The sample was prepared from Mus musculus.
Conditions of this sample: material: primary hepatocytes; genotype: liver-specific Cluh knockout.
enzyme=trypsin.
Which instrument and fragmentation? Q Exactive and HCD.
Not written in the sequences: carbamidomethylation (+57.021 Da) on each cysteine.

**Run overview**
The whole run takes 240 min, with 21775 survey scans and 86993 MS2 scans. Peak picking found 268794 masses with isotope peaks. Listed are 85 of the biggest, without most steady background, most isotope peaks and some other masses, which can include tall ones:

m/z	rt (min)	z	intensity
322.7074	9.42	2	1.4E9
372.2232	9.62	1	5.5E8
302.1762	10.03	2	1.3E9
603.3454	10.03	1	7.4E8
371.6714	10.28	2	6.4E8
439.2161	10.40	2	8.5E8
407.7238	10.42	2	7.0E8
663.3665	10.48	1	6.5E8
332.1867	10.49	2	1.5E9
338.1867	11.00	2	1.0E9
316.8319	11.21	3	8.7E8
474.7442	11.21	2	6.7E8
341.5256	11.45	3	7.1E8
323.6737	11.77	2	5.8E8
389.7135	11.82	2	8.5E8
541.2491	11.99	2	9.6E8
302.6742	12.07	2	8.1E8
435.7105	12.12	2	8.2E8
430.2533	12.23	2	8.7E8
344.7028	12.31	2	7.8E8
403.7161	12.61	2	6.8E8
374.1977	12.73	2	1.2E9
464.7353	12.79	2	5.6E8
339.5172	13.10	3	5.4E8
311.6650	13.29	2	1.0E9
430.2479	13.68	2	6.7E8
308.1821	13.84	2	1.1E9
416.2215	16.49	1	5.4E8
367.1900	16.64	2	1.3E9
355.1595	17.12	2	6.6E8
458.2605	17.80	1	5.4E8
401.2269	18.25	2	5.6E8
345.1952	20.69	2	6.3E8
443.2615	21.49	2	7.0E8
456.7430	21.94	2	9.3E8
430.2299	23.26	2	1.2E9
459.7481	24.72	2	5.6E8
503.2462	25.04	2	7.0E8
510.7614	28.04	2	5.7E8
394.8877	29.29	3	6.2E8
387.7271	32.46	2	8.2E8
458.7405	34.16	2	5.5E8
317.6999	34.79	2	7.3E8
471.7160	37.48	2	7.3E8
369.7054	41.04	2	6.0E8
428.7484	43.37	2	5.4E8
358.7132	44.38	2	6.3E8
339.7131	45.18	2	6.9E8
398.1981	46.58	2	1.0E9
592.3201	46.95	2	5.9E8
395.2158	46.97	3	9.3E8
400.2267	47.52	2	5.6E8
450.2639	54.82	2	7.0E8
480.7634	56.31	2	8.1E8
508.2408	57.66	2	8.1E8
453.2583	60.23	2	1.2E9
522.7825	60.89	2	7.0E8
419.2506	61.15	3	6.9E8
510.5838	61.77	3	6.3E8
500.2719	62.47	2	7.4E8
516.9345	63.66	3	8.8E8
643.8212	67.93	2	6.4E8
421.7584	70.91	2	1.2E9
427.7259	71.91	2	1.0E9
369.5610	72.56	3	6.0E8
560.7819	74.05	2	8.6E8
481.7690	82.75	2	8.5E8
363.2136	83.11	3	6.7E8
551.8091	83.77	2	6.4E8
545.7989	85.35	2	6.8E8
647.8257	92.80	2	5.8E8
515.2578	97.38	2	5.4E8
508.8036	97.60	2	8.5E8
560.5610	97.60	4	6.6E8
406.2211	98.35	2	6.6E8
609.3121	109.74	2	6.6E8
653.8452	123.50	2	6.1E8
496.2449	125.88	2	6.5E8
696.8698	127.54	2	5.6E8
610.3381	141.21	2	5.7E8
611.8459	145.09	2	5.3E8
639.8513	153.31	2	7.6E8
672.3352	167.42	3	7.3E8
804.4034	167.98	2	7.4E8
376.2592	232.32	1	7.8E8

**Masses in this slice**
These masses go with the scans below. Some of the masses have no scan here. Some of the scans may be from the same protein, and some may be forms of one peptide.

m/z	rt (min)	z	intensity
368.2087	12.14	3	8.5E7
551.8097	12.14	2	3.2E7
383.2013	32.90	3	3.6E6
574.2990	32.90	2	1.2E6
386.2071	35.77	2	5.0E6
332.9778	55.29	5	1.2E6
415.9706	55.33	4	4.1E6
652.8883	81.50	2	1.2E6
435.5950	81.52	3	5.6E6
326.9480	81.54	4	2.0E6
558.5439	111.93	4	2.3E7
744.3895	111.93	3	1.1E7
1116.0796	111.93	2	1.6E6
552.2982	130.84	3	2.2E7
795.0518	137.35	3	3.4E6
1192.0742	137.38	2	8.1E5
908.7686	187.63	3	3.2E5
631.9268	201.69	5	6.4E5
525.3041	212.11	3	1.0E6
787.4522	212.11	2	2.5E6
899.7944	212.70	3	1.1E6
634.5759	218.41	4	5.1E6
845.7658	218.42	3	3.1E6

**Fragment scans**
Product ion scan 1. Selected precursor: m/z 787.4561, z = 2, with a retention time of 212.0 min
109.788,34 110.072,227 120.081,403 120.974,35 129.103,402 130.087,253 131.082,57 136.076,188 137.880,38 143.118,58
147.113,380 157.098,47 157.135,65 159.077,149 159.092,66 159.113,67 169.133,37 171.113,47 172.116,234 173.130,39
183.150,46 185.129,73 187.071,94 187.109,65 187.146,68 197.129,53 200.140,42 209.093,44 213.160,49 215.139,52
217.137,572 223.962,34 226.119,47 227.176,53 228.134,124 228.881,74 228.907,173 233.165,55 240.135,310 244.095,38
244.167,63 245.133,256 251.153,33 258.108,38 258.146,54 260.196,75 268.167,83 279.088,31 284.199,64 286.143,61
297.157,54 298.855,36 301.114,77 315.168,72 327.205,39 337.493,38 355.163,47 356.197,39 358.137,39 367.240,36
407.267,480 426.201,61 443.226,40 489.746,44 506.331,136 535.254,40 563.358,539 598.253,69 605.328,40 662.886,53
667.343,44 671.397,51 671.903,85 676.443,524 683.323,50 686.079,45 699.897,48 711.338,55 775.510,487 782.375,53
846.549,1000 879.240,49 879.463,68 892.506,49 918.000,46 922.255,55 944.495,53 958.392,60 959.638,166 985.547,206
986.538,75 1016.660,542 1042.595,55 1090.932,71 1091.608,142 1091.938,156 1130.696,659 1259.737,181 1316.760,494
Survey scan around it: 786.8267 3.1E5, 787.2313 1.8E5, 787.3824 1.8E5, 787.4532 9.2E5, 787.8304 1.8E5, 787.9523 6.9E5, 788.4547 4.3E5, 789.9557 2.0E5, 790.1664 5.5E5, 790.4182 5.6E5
Top candidate: ASVGENGLAVIGVFLK
Reliability: very likely
Not ruled out: none in contention
Peak identities: immonium F 120.081; y(1)-H2O 129.103; y(1)-NH3 130.087; a(2) 131.082; int GL-CO 143.118; y(1) 147.113; int VG 157.098; int LA-CO 157.135; b(2) 159.077; int SV-CO 159.113; int GL 171.113; int LA 185.129; int GE 187.071; int SV 187.109; int VI 213.160; b(3)-H2O 240.135; int EN 244.095; b(3) 258.146; y(2) 260.196; int LAV 284.199; int VGE 286.143; b(4)-H2O 297.157; int GEN 301.114; b(4) 315.168; int GENG 358.137; y(3) 407.267; b(5)-H2O 426.201; y(4) 506.331; y(5) 563.358; b(7)-NH3 598.253; y(6) 676.443; b(8)-NH3 711.338; y(7) 775.510; b(9)-NH3 782.375; y(8) 846.549; y(9) 959.638; y(10) 1016.660; y(11) 1130.696; y(12) 1259.737; y(13) 1316.760

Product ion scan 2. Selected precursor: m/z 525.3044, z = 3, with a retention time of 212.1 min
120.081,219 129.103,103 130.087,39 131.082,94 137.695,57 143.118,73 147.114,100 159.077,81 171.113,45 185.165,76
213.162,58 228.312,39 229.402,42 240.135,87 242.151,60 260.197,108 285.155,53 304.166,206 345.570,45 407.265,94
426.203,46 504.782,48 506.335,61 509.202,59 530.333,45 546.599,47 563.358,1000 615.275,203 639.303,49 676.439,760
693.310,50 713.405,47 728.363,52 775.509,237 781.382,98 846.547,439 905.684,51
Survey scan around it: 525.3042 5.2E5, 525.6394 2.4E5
The same neutral mass as scan 1, at another charge and at about the same time. Recurring here: scan 1's y(1), y(2), y(3), y(4), y(5), y(6), y(7) and y(8).
Top candidate: ASVGENGLAVIGVFLK
Reliability: near certain
Not ruled out: none in contention
Peak identities: immonium F 120.081; y(1)-H2O 129.103; y(1)-NH3 130.087; a(2) 131.082; int GL-CO 143.118; y(1) 147.114; b(2) 159.077; int GL 171.113; int VI-CO 185.165; int VI 213.162; b(3)-H2O 240.135; int GLA 242.151; y(2) 260.197; int NGL 285.155; int GVF 304.166; y(3) 407.265; b(5)-H2O 426.203; y(4) 506.335; y(5) 563.358; b(7) 615.275; y(6) 676.439; b(8) 728.363; y(7) 775.509; b(9)-H2O 781.382; y(8) 846.547

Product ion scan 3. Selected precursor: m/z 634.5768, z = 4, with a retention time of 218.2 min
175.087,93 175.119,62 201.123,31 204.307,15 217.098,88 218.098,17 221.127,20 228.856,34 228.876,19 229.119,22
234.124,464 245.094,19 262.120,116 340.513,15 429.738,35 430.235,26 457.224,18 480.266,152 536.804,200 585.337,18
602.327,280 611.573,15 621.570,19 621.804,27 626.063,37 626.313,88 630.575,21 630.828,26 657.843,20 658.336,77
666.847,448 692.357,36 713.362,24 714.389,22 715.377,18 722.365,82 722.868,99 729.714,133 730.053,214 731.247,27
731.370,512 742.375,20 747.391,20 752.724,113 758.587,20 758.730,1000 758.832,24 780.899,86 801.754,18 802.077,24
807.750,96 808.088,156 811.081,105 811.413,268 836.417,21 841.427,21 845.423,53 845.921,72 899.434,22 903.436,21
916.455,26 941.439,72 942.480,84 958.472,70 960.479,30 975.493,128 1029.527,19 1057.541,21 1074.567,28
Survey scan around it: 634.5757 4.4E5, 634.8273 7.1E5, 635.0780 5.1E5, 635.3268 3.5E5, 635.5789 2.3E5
Top candidate: NFSLRIDEVEEMLTNNRIWR
Reliability: near certain
Not ruled out: none in contention
Peak identities: y(1) 175.119; int SL 201.123; int ID 229.119; a(2) 234.124; b(2)-NH3 245.094; b(2) 262.120; y(6)(2+) 429.738; y(7)(2+) 480.266; y(8)(2+) 536.804; y(9)(2+) 602.327; y(10)-H2O(2+) 657.843; y(10)-NH3(2+) 658.336; y(10)(2+) 666.847; b(6)-NH3 714.389; y(11)-H2O(2+) 722.365; y(11)-H2O(2+) 13C 722.868; y(17)(3+) 729.714; y(17)(3+) 13C 730.053; y(11)(2+) 731.370; y(18)(3+) 758.730; y(12)(2+) 780.899; y(19)(3+) 807.750; y(19)(3+) 13C 808.088; y(13)-H2O(2+) 836.417; y(13)(2+) 845.423; y(13)(2+) 13C 845.921; y(7)-NH3 942.480; b(8)-NH3 958.472; b(8) 975.493; b(9)-NH3 1057.541; b(9) 1074.567

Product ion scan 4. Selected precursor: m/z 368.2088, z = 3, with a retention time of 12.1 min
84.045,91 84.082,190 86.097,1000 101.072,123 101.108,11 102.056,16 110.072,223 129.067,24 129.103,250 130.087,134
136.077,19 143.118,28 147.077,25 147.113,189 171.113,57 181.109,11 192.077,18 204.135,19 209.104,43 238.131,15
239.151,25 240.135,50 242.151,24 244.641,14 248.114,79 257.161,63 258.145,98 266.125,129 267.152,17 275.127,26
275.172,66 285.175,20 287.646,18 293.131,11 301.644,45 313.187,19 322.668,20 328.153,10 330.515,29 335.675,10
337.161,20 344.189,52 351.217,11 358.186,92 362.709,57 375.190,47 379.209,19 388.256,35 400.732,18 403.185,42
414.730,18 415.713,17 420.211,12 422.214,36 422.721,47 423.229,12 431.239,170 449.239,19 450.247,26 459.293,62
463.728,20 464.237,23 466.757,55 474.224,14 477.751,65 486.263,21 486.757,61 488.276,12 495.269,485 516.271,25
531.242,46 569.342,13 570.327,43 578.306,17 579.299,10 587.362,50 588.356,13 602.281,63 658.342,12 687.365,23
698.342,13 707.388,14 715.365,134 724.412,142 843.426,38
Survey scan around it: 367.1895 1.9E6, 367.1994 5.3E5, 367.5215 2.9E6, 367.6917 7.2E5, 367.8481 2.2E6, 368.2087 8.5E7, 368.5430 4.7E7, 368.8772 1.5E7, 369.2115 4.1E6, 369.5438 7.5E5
Top candidate: LGAHHQALQK
Reliability: near certain
Not ruled out: none in contention
Peak identities: immonium Q-NH3 84.045; immonium K-NH3 84.082; immonium L/I 86.097; immonium Q 101.072; immonium K 101.108; immonium H 110.072; int GA 129.067; y(1)-H2O 129.103; y(1)-NH3 130.087; a(2) 143.118; y(1) 147.113; b(2) 171.113; int AH-CO 181.109; int AH 209.104; int HQ-CO 238.131; b(3) 242.151; y(2)-H2O 257.161; y(2)-NH3 258.145; int HQ 266.125; int HH 275.127; y(2) 275.172; int QAL 313.187; b(6)(2+) 322.668; y(9)(3+) 330.515; int HQA 337.161; a(4) 351.217; b(7)(2+) 358.186; y(6)(2+) 362.709; b(4) 379.209; y(3) 388.256; int HHQ 403.185; b(8)(2+) 414.730; y(7)(2+) 431.239; int HQAL 450.247; y(4) 459.293; y(8)(2+) 466.757; int AHHQ 474.224; y(9)-NH3(2+) 486.757; a(5) 488.276; y(9)(2+) 495.269; b(5) 516.271; y(5)-NH3 570.327; a(7) 687.365; b(7)-NH3 698.342; y(6)-NH3 707.388; b(7) 715.365; y(6) 724.412

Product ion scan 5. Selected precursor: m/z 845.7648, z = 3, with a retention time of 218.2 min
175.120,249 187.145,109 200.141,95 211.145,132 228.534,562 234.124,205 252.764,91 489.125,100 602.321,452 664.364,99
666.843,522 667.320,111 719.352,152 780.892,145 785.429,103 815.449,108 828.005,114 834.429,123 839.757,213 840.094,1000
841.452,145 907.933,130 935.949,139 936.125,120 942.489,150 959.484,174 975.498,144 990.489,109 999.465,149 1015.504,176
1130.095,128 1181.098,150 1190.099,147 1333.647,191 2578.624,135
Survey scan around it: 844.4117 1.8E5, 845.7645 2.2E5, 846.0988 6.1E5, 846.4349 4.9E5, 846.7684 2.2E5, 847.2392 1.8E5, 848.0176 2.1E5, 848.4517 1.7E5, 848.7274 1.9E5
The same neutral mass as scan 3, at another charge and at about the same time. Recurring here: that scan's b(8), y(1), y(9)(2+), y(10)(2+) and y(12)(2+).
Top candidate: NFSLRIDEVEEMLTNNRIWR
Reliability: very likely
Not ruled out: none in contention
Peak identities: y(1) 175.120; a(2) 234.124; y(9)(2+) 602.321; y(10)(2+) 666.843; y(12)(2+) 780.892; precursor-H2O(3+) 839.757; precursor-NH3(3+) 840.094; y(6)-NH3 841.452; y(7)-NH3 942.489; y(15)(2+) 959.484; b(8) 975.498; b(19)(2+) 1181.098

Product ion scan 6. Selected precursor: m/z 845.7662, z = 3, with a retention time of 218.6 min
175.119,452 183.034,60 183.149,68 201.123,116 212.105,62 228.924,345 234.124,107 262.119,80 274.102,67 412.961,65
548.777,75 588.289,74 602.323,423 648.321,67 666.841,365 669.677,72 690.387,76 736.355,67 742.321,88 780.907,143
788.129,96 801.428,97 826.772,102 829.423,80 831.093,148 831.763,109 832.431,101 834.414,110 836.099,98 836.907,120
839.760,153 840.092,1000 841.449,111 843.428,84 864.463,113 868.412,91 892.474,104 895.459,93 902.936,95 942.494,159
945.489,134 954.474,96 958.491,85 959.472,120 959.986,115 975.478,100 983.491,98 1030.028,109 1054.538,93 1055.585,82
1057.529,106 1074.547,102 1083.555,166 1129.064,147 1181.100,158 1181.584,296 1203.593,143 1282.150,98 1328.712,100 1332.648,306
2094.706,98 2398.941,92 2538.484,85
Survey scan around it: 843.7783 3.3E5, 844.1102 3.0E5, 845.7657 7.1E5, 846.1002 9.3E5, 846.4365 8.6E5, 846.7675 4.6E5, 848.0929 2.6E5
Same neutral mass as scan 3, at another charge and at about the same time. Shared peaks include scan 3's b(2), b(8), b(9), y(1), y(9)(2+), y(10)(2+) and y(12)(2+).
Top candidate: NFSLRIDEVEEMLTNNRIWR
Reliability: very likely
Not ruled out: none in contention
Peak identities: y(1) 175.119; int SL 201.123; a(2) 234.124; b(2) 262.119; y(9)(2+) 602.323; y(10)(2+) 666.841; y(12)(2+) 780.907; b(7)-NH3 829.423; y(13)-NH3(2+) 836.907; precursor-H2O(3+) 839.760; precursor-NH3(3+) 840.092; y(6)-NH3 841.449; y(14)(2+) 902.936; y(7)-NH3 942.494; y(15)(2+) 959.472; b(8) 975.478; y(8)-NH3 1055.585; b(9)-NH3 1057.529; b(9) 1074.547; y(18)-NH3(2+) 1129.064; b(19)(2+) 1181.100; b(10) 1203.593; b(11) 1332.648

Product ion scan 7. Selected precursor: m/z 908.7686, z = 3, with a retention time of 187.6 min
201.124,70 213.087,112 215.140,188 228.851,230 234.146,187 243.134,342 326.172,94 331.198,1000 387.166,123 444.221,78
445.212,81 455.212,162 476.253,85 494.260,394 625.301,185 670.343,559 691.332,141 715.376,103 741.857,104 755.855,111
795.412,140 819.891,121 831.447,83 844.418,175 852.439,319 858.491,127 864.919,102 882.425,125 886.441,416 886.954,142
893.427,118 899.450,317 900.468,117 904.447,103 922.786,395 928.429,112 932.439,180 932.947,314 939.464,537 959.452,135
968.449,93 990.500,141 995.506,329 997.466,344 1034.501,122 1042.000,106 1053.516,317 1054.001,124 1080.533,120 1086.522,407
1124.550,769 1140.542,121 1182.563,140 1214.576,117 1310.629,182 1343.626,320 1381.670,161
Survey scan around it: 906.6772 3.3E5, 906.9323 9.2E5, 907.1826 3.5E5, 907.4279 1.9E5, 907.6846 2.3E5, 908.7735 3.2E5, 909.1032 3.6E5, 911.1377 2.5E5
Top candidate: ARQWQPDIEWAEQFSGAVMYPSK
Reliability: near certain
Not ruled out: none in contention
Peak identities: int PD 213.087; int IE-CO 215.140; y(2) 234.146; int IE 243.134; int PDI 326.172; y(3) 331.198; int EWA 387.166; int PDIE 455.212; y(4)-H2O 476.253; y(4) 494.260; y(5) 625.301; b(5) 670.343; b(11)(2+) 691.332; b(12)(2+) 755.855; y(7) 795.412; b(13)(2+) 819.891; y(8) 852.439; b(7) 882.425; b(14)(2+) 893.427; b(15)-NH3(2+) 928.429; y(9) 939.464; b(8) 995.506; b(18)-NH3(2+) 1042.000; y(10) 1086.522; b(9) 1124.550; y(11) 1214.576; b(10) 1310.629; y(12) 1343.626; b(11) 1381.670

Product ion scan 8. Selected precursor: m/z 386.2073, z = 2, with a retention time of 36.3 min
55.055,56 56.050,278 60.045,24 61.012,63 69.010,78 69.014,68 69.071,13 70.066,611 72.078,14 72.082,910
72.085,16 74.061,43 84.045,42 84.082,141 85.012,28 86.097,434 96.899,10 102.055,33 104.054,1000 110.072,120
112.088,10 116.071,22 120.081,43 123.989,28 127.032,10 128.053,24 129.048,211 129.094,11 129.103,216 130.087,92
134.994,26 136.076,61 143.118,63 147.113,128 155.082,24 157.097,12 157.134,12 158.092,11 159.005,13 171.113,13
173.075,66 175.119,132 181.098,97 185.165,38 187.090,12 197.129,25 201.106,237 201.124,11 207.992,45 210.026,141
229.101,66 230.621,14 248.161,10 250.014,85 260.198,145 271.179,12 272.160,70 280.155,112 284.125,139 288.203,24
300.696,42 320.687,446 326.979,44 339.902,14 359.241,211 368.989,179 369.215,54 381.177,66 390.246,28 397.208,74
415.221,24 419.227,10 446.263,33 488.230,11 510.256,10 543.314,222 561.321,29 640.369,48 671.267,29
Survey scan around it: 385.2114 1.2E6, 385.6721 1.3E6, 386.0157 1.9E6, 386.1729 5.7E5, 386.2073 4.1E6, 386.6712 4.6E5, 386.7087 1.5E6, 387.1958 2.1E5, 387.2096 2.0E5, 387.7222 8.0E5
Top candidate: MPPGEIK
Reliability: very likely
Not ruled out: none in contention
Peak identities: immonium P 70.066; immonium E-H2O 84.045; immonium K-NH3 84.082; immonium L/I 86.097; immonium E 102.055; immonium M 104.054; y(1)-H2O 129.103; y(1)-NH3 130.087; y(1) 147.113; int PG 155.082; a(2) 201.106; b(2) 229.101; y(2) 260.198; y(5)(2+) 272.160; int PGE 284.125; y(6)(2+) 320.687; int PPGE 381.177; int PGEI 397.208; y(4) 446.263; y(5) 543.314; y(6) 640.369

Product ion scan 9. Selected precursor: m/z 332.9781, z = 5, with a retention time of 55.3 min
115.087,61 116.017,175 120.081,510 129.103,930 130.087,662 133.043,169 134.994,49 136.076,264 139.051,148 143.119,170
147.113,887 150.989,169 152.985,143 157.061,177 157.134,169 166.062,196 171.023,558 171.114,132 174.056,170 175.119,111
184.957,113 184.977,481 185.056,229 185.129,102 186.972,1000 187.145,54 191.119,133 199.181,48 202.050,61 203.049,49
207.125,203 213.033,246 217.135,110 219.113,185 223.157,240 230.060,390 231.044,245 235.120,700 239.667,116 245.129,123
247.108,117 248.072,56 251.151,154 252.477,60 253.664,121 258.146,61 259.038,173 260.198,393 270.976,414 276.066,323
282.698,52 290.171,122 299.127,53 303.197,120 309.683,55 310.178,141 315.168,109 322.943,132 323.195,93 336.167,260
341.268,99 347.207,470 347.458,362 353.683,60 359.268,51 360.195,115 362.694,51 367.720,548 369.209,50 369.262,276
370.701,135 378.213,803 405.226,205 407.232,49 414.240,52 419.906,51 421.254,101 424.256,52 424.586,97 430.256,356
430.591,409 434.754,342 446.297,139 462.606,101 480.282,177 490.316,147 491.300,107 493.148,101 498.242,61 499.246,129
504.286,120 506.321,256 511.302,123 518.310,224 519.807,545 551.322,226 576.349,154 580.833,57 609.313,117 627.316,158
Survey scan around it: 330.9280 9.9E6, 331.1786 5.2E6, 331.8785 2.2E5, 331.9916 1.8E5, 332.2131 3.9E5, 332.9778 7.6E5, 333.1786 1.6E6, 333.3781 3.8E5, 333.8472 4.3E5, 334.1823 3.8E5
Top candidate: CDPHIGLLHR[Dimethyl]GTEK
Reliability: very likely
Not ruled out: none in contention
Peak identities: y(1)-H2O 129.103; y(1)-NH3 130.087; a(1) 133.043; y(1) 147.113; a(2) 248.072; y(6)(3+) 252.477; y(2)-H2O 258.146; b(2) 276.066; y(7)(3+) 290.171; y(5)(2+) 309.683; y(6)-H2O(2+) 369.209; y(6)(2+) 378.213; int PHIG 405.226; int HIGL 421.254; y(11)(3+) 430.256; y(11)(3+) 13C 430.591; y(7)(2+) 434.754; y(12)(3+) 462.606; y(8)(2+) 491.300; int PHIGL 518.310; y(9)(2+) 519.807; y(10)(2+) 576.349

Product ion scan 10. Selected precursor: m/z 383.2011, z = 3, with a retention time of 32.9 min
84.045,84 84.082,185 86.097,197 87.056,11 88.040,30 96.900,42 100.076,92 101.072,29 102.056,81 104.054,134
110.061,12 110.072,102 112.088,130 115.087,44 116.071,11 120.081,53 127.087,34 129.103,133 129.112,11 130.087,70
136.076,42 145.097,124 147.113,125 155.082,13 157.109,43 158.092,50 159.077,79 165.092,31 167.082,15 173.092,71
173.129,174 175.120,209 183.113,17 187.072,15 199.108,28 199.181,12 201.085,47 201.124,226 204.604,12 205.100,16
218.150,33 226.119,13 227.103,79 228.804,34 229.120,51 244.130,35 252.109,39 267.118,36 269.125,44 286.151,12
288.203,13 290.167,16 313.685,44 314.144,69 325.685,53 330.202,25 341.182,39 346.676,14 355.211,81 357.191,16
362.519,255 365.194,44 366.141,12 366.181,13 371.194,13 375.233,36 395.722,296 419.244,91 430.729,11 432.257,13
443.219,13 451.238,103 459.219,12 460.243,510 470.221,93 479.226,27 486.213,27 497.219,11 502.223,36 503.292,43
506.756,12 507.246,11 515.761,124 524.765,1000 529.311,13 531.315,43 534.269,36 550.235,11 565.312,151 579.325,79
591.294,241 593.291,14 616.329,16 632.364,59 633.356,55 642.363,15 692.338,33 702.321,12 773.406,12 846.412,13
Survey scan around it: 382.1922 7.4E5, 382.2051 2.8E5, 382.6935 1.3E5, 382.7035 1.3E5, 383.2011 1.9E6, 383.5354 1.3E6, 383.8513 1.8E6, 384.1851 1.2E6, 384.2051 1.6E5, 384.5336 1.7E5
Top candidate: VEEMRQSLR
Reliability: near certain
Not ruled out: none in contention
Peak identities: immonium E-H2O 84.045; immonium L/I 86.097; immonium Q 101.072; immonium E 102.056; immonium M 104.054; immonium R-NH3 112.088; immonium R 129.112; y(1)-H2O 157.109; y(1)-NH3 158.092; y(1) 175.120; a(2) 201.124; b(2) 229.120; y(2) 288.203; y(5)(2+) 330.202; y(3) 375.233; y(6)(2+) 395.722; y(7)-H2O(2+) 451.238; y(7)(2+) 460.243; y(4) 503.292; y(8)-H2O(2+) 515.761; y(8)(2+) 524.765; y(6)-NH3 773.406

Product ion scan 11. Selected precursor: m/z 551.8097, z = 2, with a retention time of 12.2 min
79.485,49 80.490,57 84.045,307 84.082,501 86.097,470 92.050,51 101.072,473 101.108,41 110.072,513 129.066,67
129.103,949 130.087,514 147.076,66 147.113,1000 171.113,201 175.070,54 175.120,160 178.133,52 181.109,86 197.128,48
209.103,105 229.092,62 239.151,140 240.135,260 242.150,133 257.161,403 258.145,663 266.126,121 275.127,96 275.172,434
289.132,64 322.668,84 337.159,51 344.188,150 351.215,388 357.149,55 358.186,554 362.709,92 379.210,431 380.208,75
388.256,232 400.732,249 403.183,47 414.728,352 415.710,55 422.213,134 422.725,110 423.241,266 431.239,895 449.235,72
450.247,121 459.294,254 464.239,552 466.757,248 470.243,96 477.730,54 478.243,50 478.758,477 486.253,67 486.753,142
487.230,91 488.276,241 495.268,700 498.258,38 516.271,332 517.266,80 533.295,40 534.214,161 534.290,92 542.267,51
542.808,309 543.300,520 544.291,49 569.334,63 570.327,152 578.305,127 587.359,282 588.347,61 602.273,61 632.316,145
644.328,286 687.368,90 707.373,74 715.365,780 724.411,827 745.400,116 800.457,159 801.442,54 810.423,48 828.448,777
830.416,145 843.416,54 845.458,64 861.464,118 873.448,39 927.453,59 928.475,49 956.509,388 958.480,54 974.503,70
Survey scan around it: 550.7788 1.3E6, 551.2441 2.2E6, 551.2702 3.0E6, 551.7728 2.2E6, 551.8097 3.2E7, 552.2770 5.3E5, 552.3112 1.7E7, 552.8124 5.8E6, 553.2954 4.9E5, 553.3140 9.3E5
The same neutral mass as scan 4, at another charge and at about the same time. Shared peaks include that scan's y(2), y(3), y(4), y(6), y(6)(2+), y(7)(2+), y(8)(2+) and y(9)(2+).
Top candidate: LGAHHQALQK
Reliability: near certain
Not ruled out: none in contention
Peak identities: immonium Q-NH3 84.045; immonium K-NH3 84.082; immonium L/I 86.097; immonium Q 101.072; immonium K 101.108; immonium H 110.072; int GA 129.066; y(1)-H2O 129.103; y(1)-NH3 130.087; y(1) 147.113; b(2) 171.113; int AH-CO 181.109; int AH 209.103; b(3) 242.150; y(2)-H2O 257.161; y(2)-NH3 258.145; int HQ 266.126; int HH 275.127; y(2) 275.172; b(6)(2+) 322.668; a(4) 351.215; b(7)(2+) 358.186; y(6)(2+) 362.709; b(4) 379.210; y(3) 388.256; int HHQ 403.183; b(8)(2+) 414.728; y(7)-NH3(2+) 422.725; y(7)(2+) 431.239; int HQAL 450.247; y(4) 459.294; y(8)(2+) 466.757; b(9)-NH3(2+) 470.243; b(9)(2+) 478.758; y(9)-NH3(2+) 486.753; a(5) 488.276; y(9)(2+) 495.268; b(5)-H2O 498.258; b(5) 516.271; precursor-H2O(2+) 542.808; precursor-NH3(2+) 543.300; y(5)-NH3 570.327; b(6) 644.328; a(7) 687.368; b(7) 715.365; y(6) 724.411; a(8) 800.457; b(8) 828.448; y(7) 861.464; b(9) 956.509

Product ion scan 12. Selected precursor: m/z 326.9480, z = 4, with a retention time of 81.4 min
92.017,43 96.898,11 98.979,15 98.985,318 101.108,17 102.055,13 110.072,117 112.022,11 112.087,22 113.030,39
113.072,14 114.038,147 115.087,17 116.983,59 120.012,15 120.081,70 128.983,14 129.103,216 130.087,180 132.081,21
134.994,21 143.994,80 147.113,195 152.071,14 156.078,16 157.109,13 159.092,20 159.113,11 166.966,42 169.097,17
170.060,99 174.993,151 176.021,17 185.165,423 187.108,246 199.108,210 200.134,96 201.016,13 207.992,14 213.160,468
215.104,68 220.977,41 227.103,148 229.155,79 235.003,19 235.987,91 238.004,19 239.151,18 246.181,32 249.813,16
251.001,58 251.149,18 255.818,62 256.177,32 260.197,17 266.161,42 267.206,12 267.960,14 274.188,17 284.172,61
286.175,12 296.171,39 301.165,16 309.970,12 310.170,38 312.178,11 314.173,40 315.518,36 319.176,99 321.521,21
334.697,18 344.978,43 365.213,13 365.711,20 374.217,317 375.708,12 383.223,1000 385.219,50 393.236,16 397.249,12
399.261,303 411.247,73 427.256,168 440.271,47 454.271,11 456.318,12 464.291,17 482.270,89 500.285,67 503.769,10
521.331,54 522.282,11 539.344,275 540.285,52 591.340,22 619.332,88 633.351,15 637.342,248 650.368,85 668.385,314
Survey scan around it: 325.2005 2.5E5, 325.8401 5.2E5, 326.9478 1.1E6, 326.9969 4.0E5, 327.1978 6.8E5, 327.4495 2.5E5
Top candidate: LVDVLPEVRHK
Reliability: near certain
Not ruled out: none in contention
Peak identities: immonium K 101.108; immonium E 102.055; immonium H 110.072; immonium R-NH3 112.087; y(1)-H2O 129.103; y(1)-NH3 130.087; y(1) 147.113; a(2) 185.165; int VD-CO 187.108; int PE-CO 199.108; b(2) 213.160; int VD 215.104; int PE 227.103; y(6)(3+) 255.818; int VR 256.177; y(2)-H2O 266.161; y(2) 284.172; int VDV 314.173; y(5)(2+) 334.697; y(6)-H2O(2+) 374.217; y(6)(2+) 383.223; int EVR 385.219; int VRH 393.236; a(4) 399.261; b(4) 427.256; y(3) 440.271; int PEVR 482.270; y(4)-H2O 521.331; int EVRH 522.282; y(4) 539.344; int PEVRH 619.332; y(5) 668.385

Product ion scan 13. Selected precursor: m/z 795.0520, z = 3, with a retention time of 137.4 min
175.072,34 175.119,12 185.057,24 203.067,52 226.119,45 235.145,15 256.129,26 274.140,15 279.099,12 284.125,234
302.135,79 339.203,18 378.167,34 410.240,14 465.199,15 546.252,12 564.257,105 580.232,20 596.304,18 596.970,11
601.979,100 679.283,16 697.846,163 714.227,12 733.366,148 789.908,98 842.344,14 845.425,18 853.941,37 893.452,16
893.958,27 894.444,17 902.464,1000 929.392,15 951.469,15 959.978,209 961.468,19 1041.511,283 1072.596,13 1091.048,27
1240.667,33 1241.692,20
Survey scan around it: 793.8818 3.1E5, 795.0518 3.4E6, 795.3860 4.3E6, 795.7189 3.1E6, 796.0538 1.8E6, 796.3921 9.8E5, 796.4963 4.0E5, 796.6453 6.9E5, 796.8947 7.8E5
Top candidate: DSVYDPQLAPLRVSYDAASCR
Reliability: near certain
Not ruled out: none in contention
Peak identities: a(2) 175.072; y(1) 175.119; b(2)-H2O 185.057; b(2) 203.067; int PQ 226.119; a(3) 274.140; int YD 279.099; b(3)-H2O 284.125; b(3) 302.135; int PQL 339.203; int VYD 378.167; int PQLA 410.240; b(4) 465.199; y(5)-H2O 546.252; y(5) 564.257; b(5) 580.232; y(6) 679.283; y(12)(2+) 697.846; y(13)(2+) 733.366; y(14)(2+) 789.908; y(7) 842.344; y(15)-NH3(2+) 845.425; y(15)(2+) 853.941; y(16)-H2O(2+) 893.452; y(16)-NH3(2+) 893.958; y(16)(2+) 902.464; y(17)-NH3(2+) 951.469; y(17)(2+) 959.978; y(18)(2+) 1041.511; y(19)(2+) 1091.048

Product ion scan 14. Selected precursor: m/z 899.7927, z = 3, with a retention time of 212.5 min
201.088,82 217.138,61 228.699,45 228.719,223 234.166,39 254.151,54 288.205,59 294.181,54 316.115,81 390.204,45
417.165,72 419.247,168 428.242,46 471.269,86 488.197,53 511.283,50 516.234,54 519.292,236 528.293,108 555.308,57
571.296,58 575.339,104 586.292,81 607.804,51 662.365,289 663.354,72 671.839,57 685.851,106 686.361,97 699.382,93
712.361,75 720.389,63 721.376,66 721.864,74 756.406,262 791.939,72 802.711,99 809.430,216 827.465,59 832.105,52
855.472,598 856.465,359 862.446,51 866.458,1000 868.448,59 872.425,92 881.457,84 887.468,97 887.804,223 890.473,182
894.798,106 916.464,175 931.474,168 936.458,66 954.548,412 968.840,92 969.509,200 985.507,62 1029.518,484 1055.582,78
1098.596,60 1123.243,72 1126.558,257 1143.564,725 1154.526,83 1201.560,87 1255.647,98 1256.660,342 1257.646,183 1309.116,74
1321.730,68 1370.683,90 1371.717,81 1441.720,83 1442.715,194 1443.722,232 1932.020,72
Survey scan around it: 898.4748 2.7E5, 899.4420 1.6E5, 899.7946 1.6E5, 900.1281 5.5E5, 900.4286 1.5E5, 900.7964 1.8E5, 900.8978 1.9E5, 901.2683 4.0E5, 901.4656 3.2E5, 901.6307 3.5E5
Top candidate: NRTVDIGVVTAEDALNYGFSGVMLR
Reliability: near certain
Not ruled out: none in contention
Peak identities: int AE 201.088; y(2) 288.205; int AED 316.115; int TAED 417.165; y(3) 419.247; b(8)(2+) 428.242; b(4) 471.269; b(10)-H2O(2+) 519.292; b(10)(2+) 528.293; b(11)-NH3(2+) 555.308; y(5) 575.339; b(5) 586.292; y(6) 662.365; b(13)(2+) 685.851; b(6) 699.382; b(14)-H2O(2+) 712.361; b(14)(2+) 721.376; y(13)(2+) 721.864; b(7) 756.406; y(7) 809.430; b(8) 855.472; y(8) 866.458; y(16)(2+) 872.425; b(17)(2+) 916.464; b(18)-NH3(2+) 936.458; b(9) 954.548; y(9) 1029.518; b(10) 1055.582; y(10) 1143.564; b(12) 1255.647; y(11) 1256.660; b(13) 1370.683; b(14) 1441.720; y(13) 1442.715; y(13) 13C 1443.722

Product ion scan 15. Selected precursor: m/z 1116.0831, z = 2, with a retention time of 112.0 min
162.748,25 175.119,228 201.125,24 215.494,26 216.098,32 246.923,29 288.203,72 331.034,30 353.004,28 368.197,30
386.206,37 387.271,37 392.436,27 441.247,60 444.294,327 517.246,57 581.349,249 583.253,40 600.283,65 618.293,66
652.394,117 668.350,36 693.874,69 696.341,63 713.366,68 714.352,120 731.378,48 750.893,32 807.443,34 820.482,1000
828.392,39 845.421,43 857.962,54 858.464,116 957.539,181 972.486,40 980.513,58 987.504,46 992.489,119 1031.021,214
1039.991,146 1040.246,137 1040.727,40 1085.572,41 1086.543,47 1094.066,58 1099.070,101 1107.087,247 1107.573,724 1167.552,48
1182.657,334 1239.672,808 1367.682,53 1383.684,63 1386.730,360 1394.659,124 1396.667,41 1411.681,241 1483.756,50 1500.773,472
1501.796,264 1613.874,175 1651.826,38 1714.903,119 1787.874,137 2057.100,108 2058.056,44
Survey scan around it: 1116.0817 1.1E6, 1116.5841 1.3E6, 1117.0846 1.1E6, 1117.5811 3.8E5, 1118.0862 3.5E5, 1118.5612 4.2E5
Top candidate: AVTNMTLNFGPQHPAAHGVLR
Reliability: near certain
Not ruled out: none in contention
Peak identities: y(1) 175.119; int VT 201.125; int TN 216.098; y(2) 288.203; b(4)-H2O 368.197; b(4) 386.206; y(3) 387.271; y(4) 444.294; b(5) 517.246; y(5) 581.349; b(6)-H2O 600.283; b(6) 618.293; y(6) 652.394; y(13)(2+) 693.874; b(7)-H2O 713.366; b(7)-NH3 714.352; b(7) 731.378; y(14)(2+) 750.893; y(15)(2+) 807.443; y(8) 820.482; b(8)-NH3 828.392; b(8) 845.421; y(16)(2+) 857.962; y(9) 957.539; b(19)(2+) 972.486; y(18)(2+) 980.513; b(9) 992.489; y(19)(2+) 1031.021; precursor-H2O(2+) 1107.087; precursor-NH3(2+) 1107.573; y(11) 1182.657; y(12) 1239.672; a(13) 1383.684; y(13) 1386.730; b(13)-NH3 1394.659; b(13) 1411.681; y(14)-NH3 1483.756; y(14) 1500.773; y(15) 1613.874; y(16) 1714.903; b(17) 1787.874

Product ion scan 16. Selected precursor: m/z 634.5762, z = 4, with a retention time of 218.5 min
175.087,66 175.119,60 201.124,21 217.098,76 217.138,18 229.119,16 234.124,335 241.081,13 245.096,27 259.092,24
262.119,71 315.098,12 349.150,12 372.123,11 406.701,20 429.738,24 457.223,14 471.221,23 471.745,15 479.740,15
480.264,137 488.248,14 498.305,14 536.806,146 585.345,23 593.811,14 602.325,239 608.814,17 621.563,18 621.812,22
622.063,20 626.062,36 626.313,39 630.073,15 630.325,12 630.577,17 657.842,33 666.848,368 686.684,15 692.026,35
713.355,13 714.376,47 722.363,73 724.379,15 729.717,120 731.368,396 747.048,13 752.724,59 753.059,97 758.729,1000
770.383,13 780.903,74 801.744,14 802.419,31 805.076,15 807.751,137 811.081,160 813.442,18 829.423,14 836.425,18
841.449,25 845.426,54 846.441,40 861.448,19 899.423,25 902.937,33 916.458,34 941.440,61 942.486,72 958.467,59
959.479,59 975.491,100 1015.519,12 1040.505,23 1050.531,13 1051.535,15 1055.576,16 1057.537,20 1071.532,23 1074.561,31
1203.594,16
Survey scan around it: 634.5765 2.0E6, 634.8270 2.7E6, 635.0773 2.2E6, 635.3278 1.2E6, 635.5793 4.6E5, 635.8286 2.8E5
Same neutral mass as scan 6, in a different charge state and at about the same time. The peaks in common include scan 6's b(9), b(10), y(1), y(9)(2+), y(10)(2+), y(12)(2+), y(14)(2+) and y(15)(2+).
Top candidate: NFSLRIDEVEEMLTNNRIWR
Reliability: near certain
Not ruled out: none in contention
Peak identities: y(1) 175.119; int SL 201.124; int ID 229.119; a(2) 234.124; int EE-H2O 241.081; b(2)-NH3 245.096; int EE 259.092; b(2) 262.119; b(3) 349.150; y(6)(2+) 429.738; y(7)-NH3(2+) 471.745; b(8)-NH3(2+) 479.740; y(7)(2+) 480.264; b(8)(2+) 488.248; int LRID 498.305; y(8)(2+) 536.806; y(9)-NH3(2+) 593.811; y(9)(2+) 602.325; precursor-H2O(4+) 630.073; precursor-NH3(4+) 630.325; precursor-NH3(4+) 13C 630.577; y(10)-H2O(2+) 657.842; y(10)(2+) 666.848; y(16)(3+) 692.026; y(11)-H2O(2+) 722.363; y(17)(3+) 729.717; y(11)(2+) 731.368; y(18)(3+) 758.729; y(12)(2+) 780.903; y(19)(3+) 807.751; b(7)-NH3 829.423; y(13)-H2O(2+) 836.425; y(6)-NH3 841.449; y(13)(2+) 845.426; b(7) 846.441; y(14)(2+) 902.937; y(7)-NH3 942.486; b(8)-NH3 958.467; y(15)(2+) 959.479; b(8) 975.491; y(8)-NH3 1055.576; b(9)-NH3 1057.537; b(9) 1074.561; b(10) 1203.594

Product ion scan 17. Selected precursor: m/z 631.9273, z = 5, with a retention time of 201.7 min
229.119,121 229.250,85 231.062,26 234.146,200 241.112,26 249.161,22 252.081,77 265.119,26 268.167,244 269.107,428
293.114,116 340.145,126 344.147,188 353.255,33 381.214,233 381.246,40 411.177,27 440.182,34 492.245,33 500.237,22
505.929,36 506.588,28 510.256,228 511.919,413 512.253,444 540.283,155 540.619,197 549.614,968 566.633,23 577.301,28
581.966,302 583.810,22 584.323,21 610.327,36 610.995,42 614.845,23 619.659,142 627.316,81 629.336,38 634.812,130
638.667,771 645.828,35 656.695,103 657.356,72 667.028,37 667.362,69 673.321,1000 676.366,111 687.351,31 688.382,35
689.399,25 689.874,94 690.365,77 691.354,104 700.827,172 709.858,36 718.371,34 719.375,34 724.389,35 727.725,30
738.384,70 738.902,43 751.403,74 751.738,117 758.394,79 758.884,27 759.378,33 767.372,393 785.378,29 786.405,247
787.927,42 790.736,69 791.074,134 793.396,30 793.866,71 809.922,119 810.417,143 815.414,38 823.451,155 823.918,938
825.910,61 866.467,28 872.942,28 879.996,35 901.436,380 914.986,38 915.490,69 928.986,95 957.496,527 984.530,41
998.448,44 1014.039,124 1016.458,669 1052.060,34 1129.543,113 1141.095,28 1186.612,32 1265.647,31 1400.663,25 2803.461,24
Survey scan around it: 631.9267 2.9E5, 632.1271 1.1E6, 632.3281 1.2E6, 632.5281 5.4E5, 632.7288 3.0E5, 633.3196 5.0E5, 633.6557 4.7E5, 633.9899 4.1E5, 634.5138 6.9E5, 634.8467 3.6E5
Top candidate: MHAAYIRPGGVHQDLPLGLLDDIYEFSK
Reliability: near certain
Not ruled out: none in contention
Peak identities: int DL 229.119; int DD 231.062; y(2) 234.146; a(2) 241.112; int YE-CO 265.119; int PLG 268.167; b(2) 269.107; int YE 293.114; b(3) 340.145; int LDD 344.147; y(3) 381.214; int YEF 440.182; y(4)-H2O 492.245; y(4) 510.256; b(14)(3+) 511.919; b(14)(3+) 13C 512.253; b(15)(3+) 549.614; b(11)(2+) 577.301; b(16)(3+) 581.966; b(17)(3+) 619.659; b(18)(3+) 638.667; b(12)(2+) 645.828; y(5) 673.321; b(19)(3+) 676.366; b(13)(2+) 709.858; b(14)(2+) 767.372; y(6) 786.405; b(22)(3+) 790.736; b(22)(3+) 13C 791.074; b(15)(2+) 823.918; y(7) 901.436; b(17)(2+) 928.986; b(18)(2+) 957.496; y(8)-H2O 998.448; b(19)(2+) 1014.039; y(8) 1016.458; y(9) 1129.543

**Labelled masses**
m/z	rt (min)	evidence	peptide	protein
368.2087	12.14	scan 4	LGAHHQALQK	Ca5a
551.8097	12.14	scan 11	LGAHHQALQK	Ca5a
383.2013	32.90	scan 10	VEEMRQSLR	Ndufs2
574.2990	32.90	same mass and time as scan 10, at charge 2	VEEMRQSLR	Ndufs2
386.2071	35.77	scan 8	MPPGEIK	Ndufs2
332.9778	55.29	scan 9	CDPHIGLLHR[Dimethyl]GTEK	Ndufs2
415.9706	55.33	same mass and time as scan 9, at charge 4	CDPHIGLLHR[Dimethyl]GTEK	Ndufs2
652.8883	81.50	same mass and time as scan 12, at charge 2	LVDVLPEVRHK	Ca5a
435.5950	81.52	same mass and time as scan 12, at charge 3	LVDVLPEVRHK	Ca5a
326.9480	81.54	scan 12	LVDVLPEVRHK	Ca5a
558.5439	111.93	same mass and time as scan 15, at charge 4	AVTNMTLNFGPQHPAAHGVLR	Ndufs2
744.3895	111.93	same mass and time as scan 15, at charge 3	AVTNMTLNFGPQHPAAHGVLR	Ndufs2
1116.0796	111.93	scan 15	AVTNMTLNFGPQHPAAHGVLR	Ndufs2
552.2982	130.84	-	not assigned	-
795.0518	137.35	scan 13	DSVYDPQLAPLRVSYDAASCR	Ca5a
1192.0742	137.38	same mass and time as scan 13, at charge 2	DSVYDPQLAPLRVSYDAASCR	Ca5a
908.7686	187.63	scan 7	ARQWQPDIEWAEQFSGAVMYPSK	Ndufs2
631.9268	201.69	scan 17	MHAAYIRPGGVHQDLPLGLLDDIYEFSK	Ndufs2
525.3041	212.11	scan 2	ASVGENGLAVIGVFLK	Ca5a
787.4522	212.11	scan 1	ASVGENGLAVIGVFLK	Ca5a
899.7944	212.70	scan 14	NRTVDIGVVTAEDALNYGFSGVMLR	Ndufs2
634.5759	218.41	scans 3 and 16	NFSLRIDEVEEMLTNNRIWR	Ndufs2
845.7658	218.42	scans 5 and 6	NFSLRIDEVEEMLTNNRIWR	Ndufs2

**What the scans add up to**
- Scans 1, 2, 4, 11, 12 and 13: 4 peptides of Carbonic anhydrase 5A, mitochondrial (Ca5a, P23589). These scans cover residues 67-87 and 164-200 of its 299 residues.
- Scans 3, 5, 6, 7, 8, 9, 10, 14, 15, 16 and 17: 8 peptides of NADH dehydrogenase [ubiquinone] iron-sulfur protein 2, mitochondrial (Ndufs2, Q91WD5). These scans cover residues 34-56, 76-96, 109-122, 222-294, 334-342 and 351-357 of its 463 residues.